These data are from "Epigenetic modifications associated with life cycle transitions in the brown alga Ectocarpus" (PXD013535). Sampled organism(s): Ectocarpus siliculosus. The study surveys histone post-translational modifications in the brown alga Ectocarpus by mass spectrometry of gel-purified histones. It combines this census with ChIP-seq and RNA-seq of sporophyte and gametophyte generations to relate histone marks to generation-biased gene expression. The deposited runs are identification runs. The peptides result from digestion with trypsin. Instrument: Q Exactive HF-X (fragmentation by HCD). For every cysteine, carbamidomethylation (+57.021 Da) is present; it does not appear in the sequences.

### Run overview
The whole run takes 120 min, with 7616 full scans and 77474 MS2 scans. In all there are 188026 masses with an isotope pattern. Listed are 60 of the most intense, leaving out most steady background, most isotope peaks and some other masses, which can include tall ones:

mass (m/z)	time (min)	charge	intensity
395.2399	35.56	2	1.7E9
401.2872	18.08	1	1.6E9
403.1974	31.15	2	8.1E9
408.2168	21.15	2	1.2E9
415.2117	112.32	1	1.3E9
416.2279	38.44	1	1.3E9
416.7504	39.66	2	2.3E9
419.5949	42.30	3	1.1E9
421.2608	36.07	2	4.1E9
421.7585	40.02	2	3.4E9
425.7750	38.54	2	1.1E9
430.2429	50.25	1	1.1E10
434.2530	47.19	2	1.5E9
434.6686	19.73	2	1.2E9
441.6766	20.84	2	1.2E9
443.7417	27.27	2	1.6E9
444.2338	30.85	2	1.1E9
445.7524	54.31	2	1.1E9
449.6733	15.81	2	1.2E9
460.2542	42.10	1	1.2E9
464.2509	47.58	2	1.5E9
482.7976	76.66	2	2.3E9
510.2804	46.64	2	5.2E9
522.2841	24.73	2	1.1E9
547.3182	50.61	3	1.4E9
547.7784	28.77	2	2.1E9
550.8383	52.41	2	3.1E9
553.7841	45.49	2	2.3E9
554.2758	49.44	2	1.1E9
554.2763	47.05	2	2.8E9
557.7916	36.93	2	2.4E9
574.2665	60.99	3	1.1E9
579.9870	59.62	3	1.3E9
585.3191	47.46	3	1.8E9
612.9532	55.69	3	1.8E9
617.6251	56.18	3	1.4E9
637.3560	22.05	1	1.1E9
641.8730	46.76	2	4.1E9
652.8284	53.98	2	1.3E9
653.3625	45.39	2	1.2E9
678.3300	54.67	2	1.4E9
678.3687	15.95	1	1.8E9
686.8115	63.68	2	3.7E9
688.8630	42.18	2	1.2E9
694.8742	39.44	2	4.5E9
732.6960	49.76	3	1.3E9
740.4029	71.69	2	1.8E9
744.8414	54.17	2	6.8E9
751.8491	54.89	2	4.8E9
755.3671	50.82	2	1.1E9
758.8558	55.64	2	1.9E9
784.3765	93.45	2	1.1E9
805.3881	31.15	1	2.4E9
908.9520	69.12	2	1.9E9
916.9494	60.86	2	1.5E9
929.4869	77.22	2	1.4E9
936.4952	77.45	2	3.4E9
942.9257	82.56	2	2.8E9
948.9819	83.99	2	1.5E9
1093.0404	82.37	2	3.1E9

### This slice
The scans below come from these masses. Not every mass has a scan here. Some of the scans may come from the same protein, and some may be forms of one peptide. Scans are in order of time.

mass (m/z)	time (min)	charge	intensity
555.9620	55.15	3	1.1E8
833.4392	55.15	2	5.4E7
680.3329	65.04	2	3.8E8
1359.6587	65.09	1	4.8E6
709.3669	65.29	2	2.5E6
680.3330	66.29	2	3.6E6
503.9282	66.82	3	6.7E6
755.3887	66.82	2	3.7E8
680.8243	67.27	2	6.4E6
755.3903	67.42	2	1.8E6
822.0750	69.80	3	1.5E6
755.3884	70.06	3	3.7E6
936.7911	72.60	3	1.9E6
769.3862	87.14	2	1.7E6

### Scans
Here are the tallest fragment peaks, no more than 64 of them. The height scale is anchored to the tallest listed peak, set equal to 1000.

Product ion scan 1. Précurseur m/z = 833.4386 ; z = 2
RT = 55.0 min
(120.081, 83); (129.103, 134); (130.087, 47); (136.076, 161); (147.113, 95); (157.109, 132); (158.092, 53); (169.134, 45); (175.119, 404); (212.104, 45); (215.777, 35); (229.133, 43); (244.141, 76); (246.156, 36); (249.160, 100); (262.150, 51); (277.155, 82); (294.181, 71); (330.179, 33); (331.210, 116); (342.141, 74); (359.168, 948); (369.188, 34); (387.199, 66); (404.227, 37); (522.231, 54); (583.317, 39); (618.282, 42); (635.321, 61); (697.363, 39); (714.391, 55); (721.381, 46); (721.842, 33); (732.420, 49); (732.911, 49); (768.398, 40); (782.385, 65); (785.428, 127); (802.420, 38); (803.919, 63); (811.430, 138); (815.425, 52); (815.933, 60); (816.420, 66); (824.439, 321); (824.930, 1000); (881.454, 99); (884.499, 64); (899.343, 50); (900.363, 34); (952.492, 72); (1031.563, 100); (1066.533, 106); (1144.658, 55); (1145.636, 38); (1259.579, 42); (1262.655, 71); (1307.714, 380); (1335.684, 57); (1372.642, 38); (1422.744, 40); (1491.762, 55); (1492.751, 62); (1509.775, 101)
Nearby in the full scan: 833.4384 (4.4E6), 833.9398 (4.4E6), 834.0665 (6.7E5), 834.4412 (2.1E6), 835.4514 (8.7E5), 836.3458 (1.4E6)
Best hit: RSDYLFVAGGPVGTAR
Probability: 99%
Protein: Superoxide dismutase (Esi_0056_0049, D8LPY1)
Peak labels:
175.119 → y1
246.156 → y2
404.227 → y4
714.391 → y8
785.428 → y9
884.499 → y10
1031.563 → y11
1144.658 → y12
1307.714 → y13
1422.744 → y14
1509.775 → y15
244.141 → b2
359.168 → b3
522.231 → b4
635.321 → b5
782.385 → b6
881.454 → b7
952.492 → b8
1066.533 → b10
1262.655 → b12
1491.762 → b15
157.109 → y1-H2O
158.092 → y1-NH3
229.133 → y2-NH3
330.179 → y3-NH3
387.199 → y4-NH3
583.317 → y6-NH3
697.363 → y8-NH3
768.398 → y9-NH3
1492.751 → y15-NH3
342.141 → b3-NH3
824.439 → precursor-H2O++
824.930 → precursor-NH3++
212.104 → int(GGP)
249.160 → int(YL-CO)
277.155 → int(YL)
120.081 → Imm-F
136.076 → Imm-Y

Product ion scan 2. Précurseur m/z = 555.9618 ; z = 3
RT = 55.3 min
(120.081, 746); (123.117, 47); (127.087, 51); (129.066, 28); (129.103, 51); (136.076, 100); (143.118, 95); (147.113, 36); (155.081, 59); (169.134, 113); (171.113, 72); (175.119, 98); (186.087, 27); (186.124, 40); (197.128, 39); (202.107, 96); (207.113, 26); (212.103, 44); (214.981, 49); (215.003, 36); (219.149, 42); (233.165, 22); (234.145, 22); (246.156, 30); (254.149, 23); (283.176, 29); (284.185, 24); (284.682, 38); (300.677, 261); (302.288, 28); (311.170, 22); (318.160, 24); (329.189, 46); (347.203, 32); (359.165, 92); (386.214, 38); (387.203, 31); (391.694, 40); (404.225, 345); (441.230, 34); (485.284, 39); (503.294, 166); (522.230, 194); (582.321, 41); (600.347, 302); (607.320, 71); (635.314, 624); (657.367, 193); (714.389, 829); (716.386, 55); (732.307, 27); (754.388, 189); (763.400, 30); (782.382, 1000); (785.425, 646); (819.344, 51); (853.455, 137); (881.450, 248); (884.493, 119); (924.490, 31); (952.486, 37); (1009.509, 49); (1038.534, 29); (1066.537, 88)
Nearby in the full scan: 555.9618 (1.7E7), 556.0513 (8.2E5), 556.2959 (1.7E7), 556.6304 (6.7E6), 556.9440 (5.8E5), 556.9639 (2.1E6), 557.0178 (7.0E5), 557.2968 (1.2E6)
The same neutral mass as scan 1, in a different charge state and at about the same time. The peaks in common include scan 1's b8, b10, y1, y2, y4, y8, y9 and y10.
Best hit: RSDYLFVAGGPVGTAR
Probability: 99%
Protein: Superoxide dismutase (Esi_0056_0049, D8LPY1)
Peak labels:
175.119 → y1
246.156 → y2
347.203 → y3
404.225 → y4
503.294 → y5
600.347 → y6
300.677 → y6++
657.367 → y7
329.189 → y7++
714.389 → y8
785.425 → y9
884.493 → y10
359.165 → b3
522.230 → b4
635.314 → b5
318.160 → b5++
782.382 → b6
391.694 → b6++
881.450 → b7
441.230 → b7++
952.486 → b8
1009.509 → b9
1066.537 → b10
386.214 → y4-H2O
485.284 → y5-H2O
607.320 → a5
754.388 → a6
853.455 → a7
924.490 → a8
1038.534 → a10
127.087 → int(GP-CO)
129.066 → int(AG)
143.118 → int(VA-CO)
155.081 → int(GP)
169.134 → int(PV-CO)
171.113 → int(VA)
186.087 → int(AGG)
197.128 → int(PV)
212.103 → int(GGP)
254.149 → int(GPV)
311.170 → int(GGPV)
120.081 → Imm-F
136.076 → Imm-Y

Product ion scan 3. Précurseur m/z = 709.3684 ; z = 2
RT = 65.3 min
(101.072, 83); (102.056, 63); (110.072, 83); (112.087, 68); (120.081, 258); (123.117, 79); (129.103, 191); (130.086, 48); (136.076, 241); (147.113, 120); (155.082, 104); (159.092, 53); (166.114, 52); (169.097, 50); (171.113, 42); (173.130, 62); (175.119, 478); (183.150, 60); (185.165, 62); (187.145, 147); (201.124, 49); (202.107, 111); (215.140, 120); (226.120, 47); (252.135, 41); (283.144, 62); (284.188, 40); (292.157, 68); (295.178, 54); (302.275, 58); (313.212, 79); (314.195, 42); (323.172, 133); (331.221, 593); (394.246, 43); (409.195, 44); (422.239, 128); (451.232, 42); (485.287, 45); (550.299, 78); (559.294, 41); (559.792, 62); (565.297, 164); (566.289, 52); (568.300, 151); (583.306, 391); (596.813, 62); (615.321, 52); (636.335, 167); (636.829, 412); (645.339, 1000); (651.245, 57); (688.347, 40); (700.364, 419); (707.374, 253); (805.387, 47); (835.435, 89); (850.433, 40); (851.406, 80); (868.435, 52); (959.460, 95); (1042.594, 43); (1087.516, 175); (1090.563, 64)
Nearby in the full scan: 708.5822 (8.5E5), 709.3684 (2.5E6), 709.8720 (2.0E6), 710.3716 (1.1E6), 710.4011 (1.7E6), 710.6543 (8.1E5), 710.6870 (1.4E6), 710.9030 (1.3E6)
Best hit: GAPGPAVGLDHDRR
Probability: 99%
Protein: Superoxide dismutase (Esi_0056_0049, D8LPY1)
Peak labels:
175.119 → y1
331.221 → y2
583.306 → y4
868.435 → y7
568.300 → y10++
596.813 → y11++
645.339 → y12++
226.120 → b3
283.144 → b4
451.232 → b6
550.299 → b7
835.435 → b10
1087.516 → b12
313.212 → y2-H2O
314.195 → y2-NH3
565.297 → y4-H2O
850.433 → y7-H2O
851.406 → y7-NH3
559.294 → y10-H2O++
559.792 → y10-NH3++
636.335 → y12-H2O++
636.829 → y12-NH3++
101.072 → a2
700.364 → precursor-H2O++
155.082 → int(PG)
169.097 → int(AP)
171.113 → int(AV)
252.135 → int(PGP)
323.172 → int(APGP)
409.195 → int(HDR)
422.239 → int(PGPAV)
110.072 → Imm-H
112.087 → Imm-R-NH3

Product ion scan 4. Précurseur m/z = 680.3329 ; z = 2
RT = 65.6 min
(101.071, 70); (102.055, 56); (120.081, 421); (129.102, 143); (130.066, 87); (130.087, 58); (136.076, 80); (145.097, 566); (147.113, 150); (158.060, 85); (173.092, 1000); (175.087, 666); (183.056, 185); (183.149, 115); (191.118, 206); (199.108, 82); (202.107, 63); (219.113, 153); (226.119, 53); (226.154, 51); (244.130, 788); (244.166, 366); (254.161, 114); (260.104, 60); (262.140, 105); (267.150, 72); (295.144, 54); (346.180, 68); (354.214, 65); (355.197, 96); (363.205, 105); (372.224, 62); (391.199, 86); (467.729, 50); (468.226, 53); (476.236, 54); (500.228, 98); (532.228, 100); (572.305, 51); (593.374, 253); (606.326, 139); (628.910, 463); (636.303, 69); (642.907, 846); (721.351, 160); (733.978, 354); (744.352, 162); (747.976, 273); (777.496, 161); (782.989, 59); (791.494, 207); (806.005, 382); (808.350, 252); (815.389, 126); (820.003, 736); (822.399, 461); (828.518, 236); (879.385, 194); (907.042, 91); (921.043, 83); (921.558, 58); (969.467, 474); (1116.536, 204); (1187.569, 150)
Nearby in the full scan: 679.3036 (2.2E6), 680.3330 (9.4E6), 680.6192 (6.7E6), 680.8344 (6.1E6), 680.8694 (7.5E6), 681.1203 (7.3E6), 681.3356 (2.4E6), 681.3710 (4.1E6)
Best hit: TAAFFTDSFQPK
Probability: 99%
Protein: Superoxide dismutase (Esi_0056_0049, D8LPY1)
Peak labels:
147.113 → y1
244.166 → y2
372.224 → y3
606.326 → y5
721.351 → y6
822.399 → y7
969.467 → y8
1116.536 → y9
1187.569 → y10
173.092 → b2
244.130 → b3
391.199 → b4
129.102 → y1-H2O
130.087 → y1-NH3
226.154 → y2-H2O
354.214 → y3-H2O
355.197 → y3-NH3
476.236 → y8-H2O++
226.119 → b3-H2O
145.097 → a2
363.205 → a4
101.071 → Imm-Q
120.081 → Imm-F

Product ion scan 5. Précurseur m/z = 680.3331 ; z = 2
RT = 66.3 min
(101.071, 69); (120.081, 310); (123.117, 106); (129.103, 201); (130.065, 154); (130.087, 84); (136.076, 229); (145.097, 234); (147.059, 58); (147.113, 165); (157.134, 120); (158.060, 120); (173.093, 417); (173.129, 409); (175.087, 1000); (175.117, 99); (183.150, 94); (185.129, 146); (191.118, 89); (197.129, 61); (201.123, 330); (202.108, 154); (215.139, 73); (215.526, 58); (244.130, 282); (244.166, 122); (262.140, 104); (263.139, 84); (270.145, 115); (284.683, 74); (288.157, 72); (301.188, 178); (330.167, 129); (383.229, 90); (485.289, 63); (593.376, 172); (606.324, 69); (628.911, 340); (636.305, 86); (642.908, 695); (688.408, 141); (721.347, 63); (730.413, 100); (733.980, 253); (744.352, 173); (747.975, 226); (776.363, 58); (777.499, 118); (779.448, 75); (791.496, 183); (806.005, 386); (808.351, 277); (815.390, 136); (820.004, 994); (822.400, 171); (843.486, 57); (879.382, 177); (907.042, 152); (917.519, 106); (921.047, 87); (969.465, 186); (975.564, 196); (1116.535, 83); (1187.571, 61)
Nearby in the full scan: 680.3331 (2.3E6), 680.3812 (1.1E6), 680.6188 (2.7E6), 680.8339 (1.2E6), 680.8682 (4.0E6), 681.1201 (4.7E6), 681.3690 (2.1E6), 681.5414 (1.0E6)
The same precursor as scan 4. The peaks in common include scan 4's y1, y2, y5, y6, y7, y8, y9 and y10.
Best hit: TAAFFTDSFQPK
Probability: 99%
Protein: Superoxide dismutase (Esi_0056_0049, D8LPY1)
Peak labels:
147.113 → y1
244.166 → y2
606.324 → y5
721.347 → y6
822.400 → y7
969.465 → y8
1116.535 → y9
1187.571 → y10
173.093 → b2
244.130 → b3
129.103 → y1-H2O
130.087 → y1-NH3
145.097 → a2
101.071 → Imm-Q
120.081 → Imm-F

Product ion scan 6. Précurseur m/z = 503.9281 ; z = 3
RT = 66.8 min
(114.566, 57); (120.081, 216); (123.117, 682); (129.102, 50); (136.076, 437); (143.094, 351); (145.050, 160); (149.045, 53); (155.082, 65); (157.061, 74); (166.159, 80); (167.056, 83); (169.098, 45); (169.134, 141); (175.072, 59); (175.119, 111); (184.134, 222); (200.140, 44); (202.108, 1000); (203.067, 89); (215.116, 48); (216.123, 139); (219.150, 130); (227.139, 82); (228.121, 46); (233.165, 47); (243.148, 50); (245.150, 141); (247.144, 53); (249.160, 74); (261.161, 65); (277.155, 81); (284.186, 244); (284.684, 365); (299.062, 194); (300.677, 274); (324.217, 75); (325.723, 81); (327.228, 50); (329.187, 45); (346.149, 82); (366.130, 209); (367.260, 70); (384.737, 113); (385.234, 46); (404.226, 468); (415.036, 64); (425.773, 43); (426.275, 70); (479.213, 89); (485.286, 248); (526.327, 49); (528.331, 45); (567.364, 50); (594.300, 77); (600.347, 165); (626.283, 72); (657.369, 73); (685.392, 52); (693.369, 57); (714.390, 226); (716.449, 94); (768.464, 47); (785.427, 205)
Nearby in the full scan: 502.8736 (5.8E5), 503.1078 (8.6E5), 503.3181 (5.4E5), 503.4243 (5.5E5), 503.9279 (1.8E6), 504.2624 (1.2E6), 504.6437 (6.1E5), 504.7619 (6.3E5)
Relative to scan 1, this peptide measures about 156.10 Da lighter. Shared peaks include that scan's y1, y4, y8 and y9. Shifted by that mass: that scan's b3 to 203.067 (b2 here), b4 to 366.130 (b3 here), b5 to 479.213 (b4 here), b6 to 626.283 (b5 here).
Best hit: SDYLFVAGGPVGTAR
Probability: 99%
Protein: Superoxide dismutase (Esi_0056_0049, D8LPY1)
Peak labels:
175.119 → y1
404.226 → y4
600.347 → y6
300.677 → y6++
657.369 → y7
329.187 → y7++
714.390 → y8
785.427 → y9
203.067 → b2
366.130 → b3
479.213 → b4
626.283 → b5
485.286 → y5-H2O
243.148 → y5-H2O++
175.072 → a2
120.081 → Imm-F
136.076 → Imm-Y

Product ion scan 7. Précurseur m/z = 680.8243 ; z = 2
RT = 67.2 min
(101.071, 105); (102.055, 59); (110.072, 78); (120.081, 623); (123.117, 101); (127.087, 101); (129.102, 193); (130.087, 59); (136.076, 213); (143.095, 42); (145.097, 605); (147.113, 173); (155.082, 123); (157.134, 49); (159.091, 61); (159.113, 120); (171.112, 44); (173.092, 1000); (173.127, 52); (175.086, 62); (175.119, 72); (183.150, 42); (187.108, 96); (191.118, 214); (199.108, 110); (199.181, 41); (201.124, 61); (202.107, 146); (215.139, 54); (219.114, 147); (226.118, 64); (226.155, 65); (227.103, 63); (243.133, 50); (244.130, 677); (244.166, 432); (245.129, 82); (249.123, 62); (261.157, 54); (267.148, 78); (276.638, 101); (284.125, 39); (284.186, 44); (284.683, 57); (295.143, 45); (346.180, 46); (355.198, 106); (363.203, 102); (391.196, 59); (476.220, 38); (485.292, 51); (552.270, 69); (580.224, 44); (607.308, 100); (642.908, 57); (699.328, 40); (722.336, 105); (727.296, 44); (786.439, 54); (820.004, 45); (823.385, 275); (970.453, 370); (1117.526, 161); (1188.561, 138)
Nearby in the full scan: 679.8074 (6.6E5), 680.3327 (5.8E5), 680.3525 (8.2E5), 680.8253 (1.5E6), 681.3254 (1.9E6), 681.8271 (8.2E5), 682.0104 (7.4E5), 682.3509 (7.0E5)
Compared with scan 5, the neutral mass is about 0.98 Da heavier. Shared peaks include scan 5's b2, b3, y1 and y2. Shifted by that mass: that scan's y5 to 607.308, y6 to 722.336, y7 to 823.385, y8 to 970.453, y9 to 1117.526.
Best hit: TAAFFTDSFQ(deam)PK
Probability: 95%
Protein: Superoxide dismutase (Esi_0056_0049, D8LPY1)
Peak labels:
147.113 → y1
244.166 → y2
607.308 → y5
722.336 → y6
823.385 → y7
970.453 → y8
1117.526 → y9
1188.561 → y10
173.092 → b2
244.130 → b3
391.196 → b4
129.102 → y1-H2O
130.087 → y1-NH3
226.155 → y2-H2O
355.198 → y3-H2O
155.082 → b2-H2O
226.118 → b3-H2O
145.097 → a2
363.203 → a4
191.118 → int(AF-CO)
199.108 → int(Q(deam)P-CO)
219.114 → int(AF)
227.103 → int(Q(deam)P)
249.123 → int(FT)
267.148 → int(FF-CO)
295.143 → int(FF)
120.081 → Imm-F

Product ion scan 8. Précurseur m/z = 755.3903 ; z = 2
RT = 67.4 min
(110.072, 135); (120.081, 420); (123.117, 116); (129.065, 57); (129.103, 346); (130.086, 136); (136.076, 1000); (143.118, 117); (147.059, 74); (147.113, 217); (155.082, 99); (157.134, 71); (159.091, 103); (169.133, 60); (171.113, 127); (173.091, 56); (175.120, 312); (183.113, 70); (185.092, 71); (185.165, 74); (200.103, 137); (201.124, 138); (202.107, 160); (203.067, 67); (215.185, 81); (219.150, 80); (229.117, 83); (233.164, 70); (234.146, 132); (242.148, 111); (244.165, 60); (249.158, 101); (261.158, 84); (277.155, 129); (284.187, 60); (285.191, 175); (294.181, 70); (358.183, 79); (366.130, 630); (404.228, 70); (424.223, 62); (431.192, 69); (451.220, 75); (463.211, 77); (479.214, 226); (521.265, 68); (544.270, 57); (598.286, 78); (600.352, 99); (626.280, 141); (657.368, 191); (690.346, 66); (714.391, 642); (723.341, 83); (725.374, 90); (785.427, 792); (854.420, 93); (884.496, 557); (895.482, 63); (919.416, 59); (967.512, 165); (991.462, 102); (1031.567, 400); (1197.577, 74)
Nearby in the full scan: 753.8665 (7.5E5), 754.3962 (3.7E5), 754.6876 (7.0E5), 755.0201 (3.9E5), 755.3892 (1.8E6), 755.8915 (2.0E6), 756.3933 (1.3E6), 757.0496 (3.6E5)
Same neutral mass as scan 6, at another charge. Recurring here: scan 6's b4, b5, y1, y4, y6, y7, y8 and y9.
Best hit: SDYLFVAGGPVGTAR
Probability: 99%
Protein: Superoxide dismutase (Esi_0056_0049, D8LPY1)
Peak labels:
175.120 → y1
404.228 → y4
600.352 → y6
657.368 → y7
714.391 → y8
785.427 → y9
884.496 → y10
1031.567 → y11
203.067 → b2
366.130 → b3
479.214 → b4
626.280 → b5
451.220 → a4
598.286 → a5
129.065 → int(AG)
143.118 → int(VA-CO)
155.082 → int(GP)
171.113 → int(VA)
173.091 → int(TA)
233.164 → int(LF-CO)
249.158 → int(YL-CO)
261.158 → int(LF)
277.155 → int(YL)
424.223 → int(YLF)
120.081 → Imm-F
136.076 → Imm-Y

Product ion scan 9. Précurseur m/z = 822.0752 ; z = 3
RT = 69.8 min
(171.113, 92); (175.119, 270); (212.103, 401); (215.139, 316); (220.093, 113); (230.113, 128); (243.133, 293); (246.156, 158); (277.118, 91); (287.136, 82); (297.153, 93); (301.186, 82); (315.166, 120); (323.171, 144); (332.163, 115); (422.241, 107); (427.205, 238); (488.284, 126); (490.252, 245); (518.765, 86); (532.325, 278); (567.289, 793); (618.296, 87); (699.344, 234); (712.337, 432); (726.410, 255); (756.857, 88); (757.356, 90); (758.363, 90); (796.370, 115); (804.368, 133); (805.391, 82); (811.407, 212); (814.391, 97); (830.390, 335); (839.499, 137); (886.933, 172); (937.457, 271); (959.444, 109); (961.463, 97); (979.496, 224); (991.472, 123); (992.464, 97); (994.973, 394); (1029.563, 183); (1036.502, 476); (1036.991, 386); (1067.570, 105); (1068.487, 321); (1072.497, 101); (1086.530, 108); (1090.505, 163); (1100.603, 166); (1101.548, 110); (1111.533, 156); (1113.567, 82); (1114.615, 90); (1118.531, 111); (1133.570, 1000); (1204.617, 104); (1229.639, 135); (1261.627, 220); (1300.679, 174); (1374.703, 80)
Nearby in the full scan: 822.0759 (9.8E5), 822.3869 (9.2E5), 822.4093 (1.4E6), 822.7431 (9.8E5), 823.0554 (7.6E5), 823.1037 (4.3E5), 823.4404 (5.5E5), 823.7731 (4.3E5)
Best hit: LETGQGEVFELGAPGPAVGLDHDR
Probability: 99%
Protein: Superoxide dismutase (Esi_0056_0049, D8LPY1)
Peak labels:
175.119 → y1
427.205 → y3
712.337 → y6
811.407 → y7
979.496 → y9
490.252 → y9++
518.765 → y10++
1133.570 → y11
567.289 → y11++
1204.617 → y12
1261.627 → y13
1374.703 → y14
243.133 → b2
814.391 → b8
961.463 → b9
1090.505 → b10
1072.497 → b10-H2O
215.139 → a2
171.113 → int(LG)
277.118 → int(FE)
287.136 → int(TGQ)
323.171 → int(APGP)
422.241 → int(PGPAV)

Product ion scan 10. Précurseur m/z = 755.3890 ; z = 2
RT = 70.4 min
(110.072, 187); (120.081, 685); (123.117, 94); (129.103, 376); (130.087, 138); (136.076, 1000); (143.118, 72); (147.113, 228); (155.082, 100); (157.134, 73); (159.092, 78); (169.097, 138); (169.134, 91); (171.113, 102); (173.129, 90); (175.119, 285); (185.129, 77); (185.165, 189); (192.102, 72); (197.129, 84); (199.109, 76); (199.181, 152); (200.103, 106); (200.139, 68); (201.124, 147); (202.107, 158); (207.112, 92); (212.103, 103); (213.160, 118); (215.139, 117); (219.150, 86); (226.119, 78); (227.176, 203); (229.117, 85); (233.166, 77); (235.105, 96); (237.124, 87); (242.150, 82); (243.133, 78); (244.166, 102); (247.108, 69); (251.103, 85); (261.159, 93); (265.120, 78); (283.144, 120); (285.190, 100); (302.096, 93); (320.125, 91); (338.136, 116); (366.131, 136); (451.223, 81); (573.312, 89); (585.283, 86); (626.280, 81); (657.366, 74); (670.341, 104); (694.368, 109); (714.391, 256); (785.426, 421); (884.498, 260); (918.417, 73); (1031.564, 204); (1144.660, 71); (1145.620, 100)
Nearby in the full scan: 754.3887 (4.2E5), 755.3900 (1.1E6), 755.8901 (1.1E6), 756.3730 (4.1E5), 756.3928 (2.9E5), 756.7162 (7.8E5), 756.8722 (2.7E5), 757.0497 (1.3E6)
The same neutral mass as scan 6, in a different charge state, but 4 min later. Shared peaks include scan 6's b3, b5, y1, y7, y8 and y9.
Best hit: SDYLFVAGGPVGTAR
Probability: 99%
Protein: Superoxide dismutase (Esi_0056_0049, D8LPY1)
Peak labels:
175.119 → y1
657.366 → y7
714.391 → y8
785.426 → y9
884.498 → y10
1031.564 → y11
1144.660 → y12
366.131 → b3
626.280 → b5
338.136 → a3
212.103 → int(GGP)
120.081 → Imm-F
136.076 → Imm-Y

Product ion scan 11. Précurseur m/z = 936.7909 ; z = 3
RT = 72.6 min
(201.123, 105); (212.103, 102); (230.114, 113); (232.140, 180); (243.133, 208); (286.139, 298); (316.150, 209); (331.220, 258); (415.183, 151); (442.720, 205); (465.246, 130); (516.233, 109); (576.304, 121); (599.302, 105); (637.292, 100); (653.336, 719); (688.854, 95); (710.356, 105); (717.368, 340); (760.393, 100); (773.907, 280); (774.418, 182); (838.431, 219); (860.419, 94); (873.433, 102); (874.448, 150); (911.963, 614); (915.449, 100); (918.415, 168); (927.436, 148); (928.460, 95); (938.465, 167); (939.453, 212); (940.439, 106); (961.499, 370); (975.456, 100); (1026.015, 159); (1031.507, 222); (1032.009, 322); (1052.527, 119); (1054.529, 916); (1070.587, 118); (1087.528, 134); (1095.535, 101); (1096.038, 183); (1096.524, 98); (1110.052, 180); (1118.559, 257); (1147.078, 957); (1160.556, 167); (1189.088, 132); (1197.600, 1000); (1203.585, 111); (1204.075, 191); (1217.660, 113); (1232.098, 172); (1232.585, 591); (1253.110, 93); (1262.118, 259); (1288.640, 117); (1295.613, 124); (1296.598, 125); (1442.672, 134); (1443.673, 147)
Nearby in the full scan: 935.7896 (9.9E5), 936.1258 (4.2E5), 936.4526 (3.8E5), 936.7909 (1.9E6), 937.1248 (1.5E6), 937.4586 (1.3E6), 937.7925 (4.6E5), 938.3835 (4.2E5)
Best hit: GDLETGQGEVFELGAP(ox)GPAVGLDHDRR
Probability: 45%
Lower-ranked matches: GDLETGQGEVFELGAPGPAVGLDH(ox)DRR, 15%; GDLETGQGEVFELGAPGP(ox)AVGLDHDRR, 10%
Localization is not certain.
Protein: Superoxide dismutase (Esi_0056_0049, D8LPY1), if the peptide is right
Peak labels for the leading candidate:
331.220 → y2
653.336 → y12++
688.854 → y13++
717.368 → y14++
773.907 → y15++
838.431 → y16++
911.963 → y17++
961.499 → y18++
1026.015 → y19++
1054.529 → y20++
1118.559 → y21++
1147.078 → y22++
1197.600 → y23++
1262.118 → y24++
286.139 → b3
415.183 → b4
516.233 → b5
1288.640 → y12-NH3
1110.052 → y21-NH3++
1189.088 → y23-NH3++
1253.110 → y24-H2O++
243.133 → int(LE)

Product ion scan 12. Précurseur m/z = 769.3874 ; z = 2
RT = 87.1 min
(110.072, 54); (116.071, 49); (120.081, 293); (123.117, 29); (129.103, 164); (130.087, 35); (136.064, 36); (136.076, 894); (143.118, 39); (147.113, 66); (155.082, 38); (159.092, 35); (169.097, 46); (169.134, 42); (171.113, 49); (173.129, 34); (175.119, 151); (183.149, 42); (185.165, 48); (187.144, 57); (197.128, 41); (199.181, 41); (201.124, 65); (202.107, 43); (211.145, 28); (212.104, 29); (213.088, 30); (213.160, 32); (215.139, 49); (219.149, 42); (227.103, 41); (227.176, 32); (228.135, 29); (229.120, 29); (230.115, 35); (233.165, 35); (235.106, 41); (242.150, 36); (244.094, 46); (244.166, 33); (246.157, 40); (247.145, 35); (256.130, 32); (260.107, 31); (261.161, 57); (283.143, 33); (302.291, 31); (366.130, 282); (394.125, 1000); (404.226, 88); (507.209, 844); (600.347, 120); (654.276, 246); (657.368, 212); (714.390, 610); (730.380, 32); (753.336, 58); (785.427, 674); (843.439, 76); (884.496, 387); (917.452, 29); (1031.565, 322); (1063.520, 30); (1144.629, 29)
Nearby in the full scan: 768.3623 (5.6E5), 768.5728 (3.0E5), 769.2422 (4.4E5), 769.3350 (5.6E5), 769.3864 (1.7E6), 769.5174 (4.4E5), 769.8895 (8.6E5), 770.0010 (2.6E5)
Compared with scan 8, this peptide measures about 27.99 Da heavier. Recurring here: scan 8's y1, y4, y6, y7, y8, y9, y10 and y11. Moved by the same mass: scan 8's b3 to 394.125, b4 to 507.209, b5 to 654.276.
Best hit: (fo)-SDYLFVAGGPVGTAR
Probability: 85%
Protein: Superoxide dismutase (Esi_0056_0049, D8LPY1)
Peak labels:
175.119 → y1
246.157 → y2
404.226 → y4
600.347 → y6
657.368 → y7
714.390 → y8
785.427 → y9
884.496 → y10
1031.565 → y11
394.125 → b3
507.209 → b4
654.276 → b5
366.130 → a3
143.118 → int(VA-CO)
155.082 → int(GP)
169.134 → int(PV-CO)
171.113 → int(VA)
197.128 → int(PV)
212.104 → int(GGP)
219.149 → int(FV-CO)
228.135 → int(VAG)
230.115 → int(GTA)
233.165 → int(LF-CO)
247.145 → int(FV)
261.161 → int(LF)
120.081 → Imm-F
136.076 → Imm-Y

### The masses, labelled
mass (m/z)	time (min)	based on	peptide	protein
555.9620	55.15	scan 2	RSDYLFVAGGPVGTAR	Superoxide dismutase (D8LPY1)
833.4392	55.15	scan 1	RSDYLFVAGGPVGTAR	Superoxide dismutase (D8LPY1)
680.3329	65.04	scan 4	TAAFFTDSFQPK	Superoxide dismutase (D8LPY1)
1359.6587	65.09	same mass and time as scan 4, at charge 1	TAAFFTDSFQPK	Superoxide dismutase (D8LPY1)
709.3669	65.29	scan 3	GAPGPAVGLDHDRR	Superoxide dismutase (D8LPY1)
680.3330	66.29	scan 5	TAAFFTDSFQPK	Superoxide dismutase (D8LPY1)
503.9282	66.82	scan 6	SDYLFVAGGPVGTAR	Superoxide dismutase (D8LPY1)
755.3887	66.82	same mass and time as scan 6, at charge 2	SDYLFVAGGPVGTAR	Superoxide dismutase (D8LPY1)
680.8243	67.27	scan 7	TAAFFTDSFQ(deam)PK	Superoxide dismutase (D8LPY1)
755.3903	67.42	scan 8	SDYLFVAGGPVGTAR	Superoxide dismutase (D8LPY1)
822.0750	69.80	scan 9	LETGQGEVFELGAPGPAVGLDHDR	Superoxide dismutase (D8LPY1)
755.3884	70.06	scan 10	SDYLFVAGGPVGTAR	Superoxide dismutase (D8LPY1)
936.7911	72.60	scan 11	GDLETGQGEVFELGAP(ox)GPAVGLDHDRR (only a guess)	Superoxide dismutase (D8LPY1), if the peptide is right
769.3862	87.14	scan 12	(fo)-SDYLFVAGGPVGTAR	Superoxide dismutase (D8LPY1)

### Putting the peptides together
- Scans 1, 2, 3, 4, 5, 6, 7, 8, 9, 10 and 12: 5 peptides of Superoxide dismutase (Esi_0056_0049, D8LPY1). These scans cover residues 60-99 and 129-140 of its 313 residues. Scan 11 may belong here too.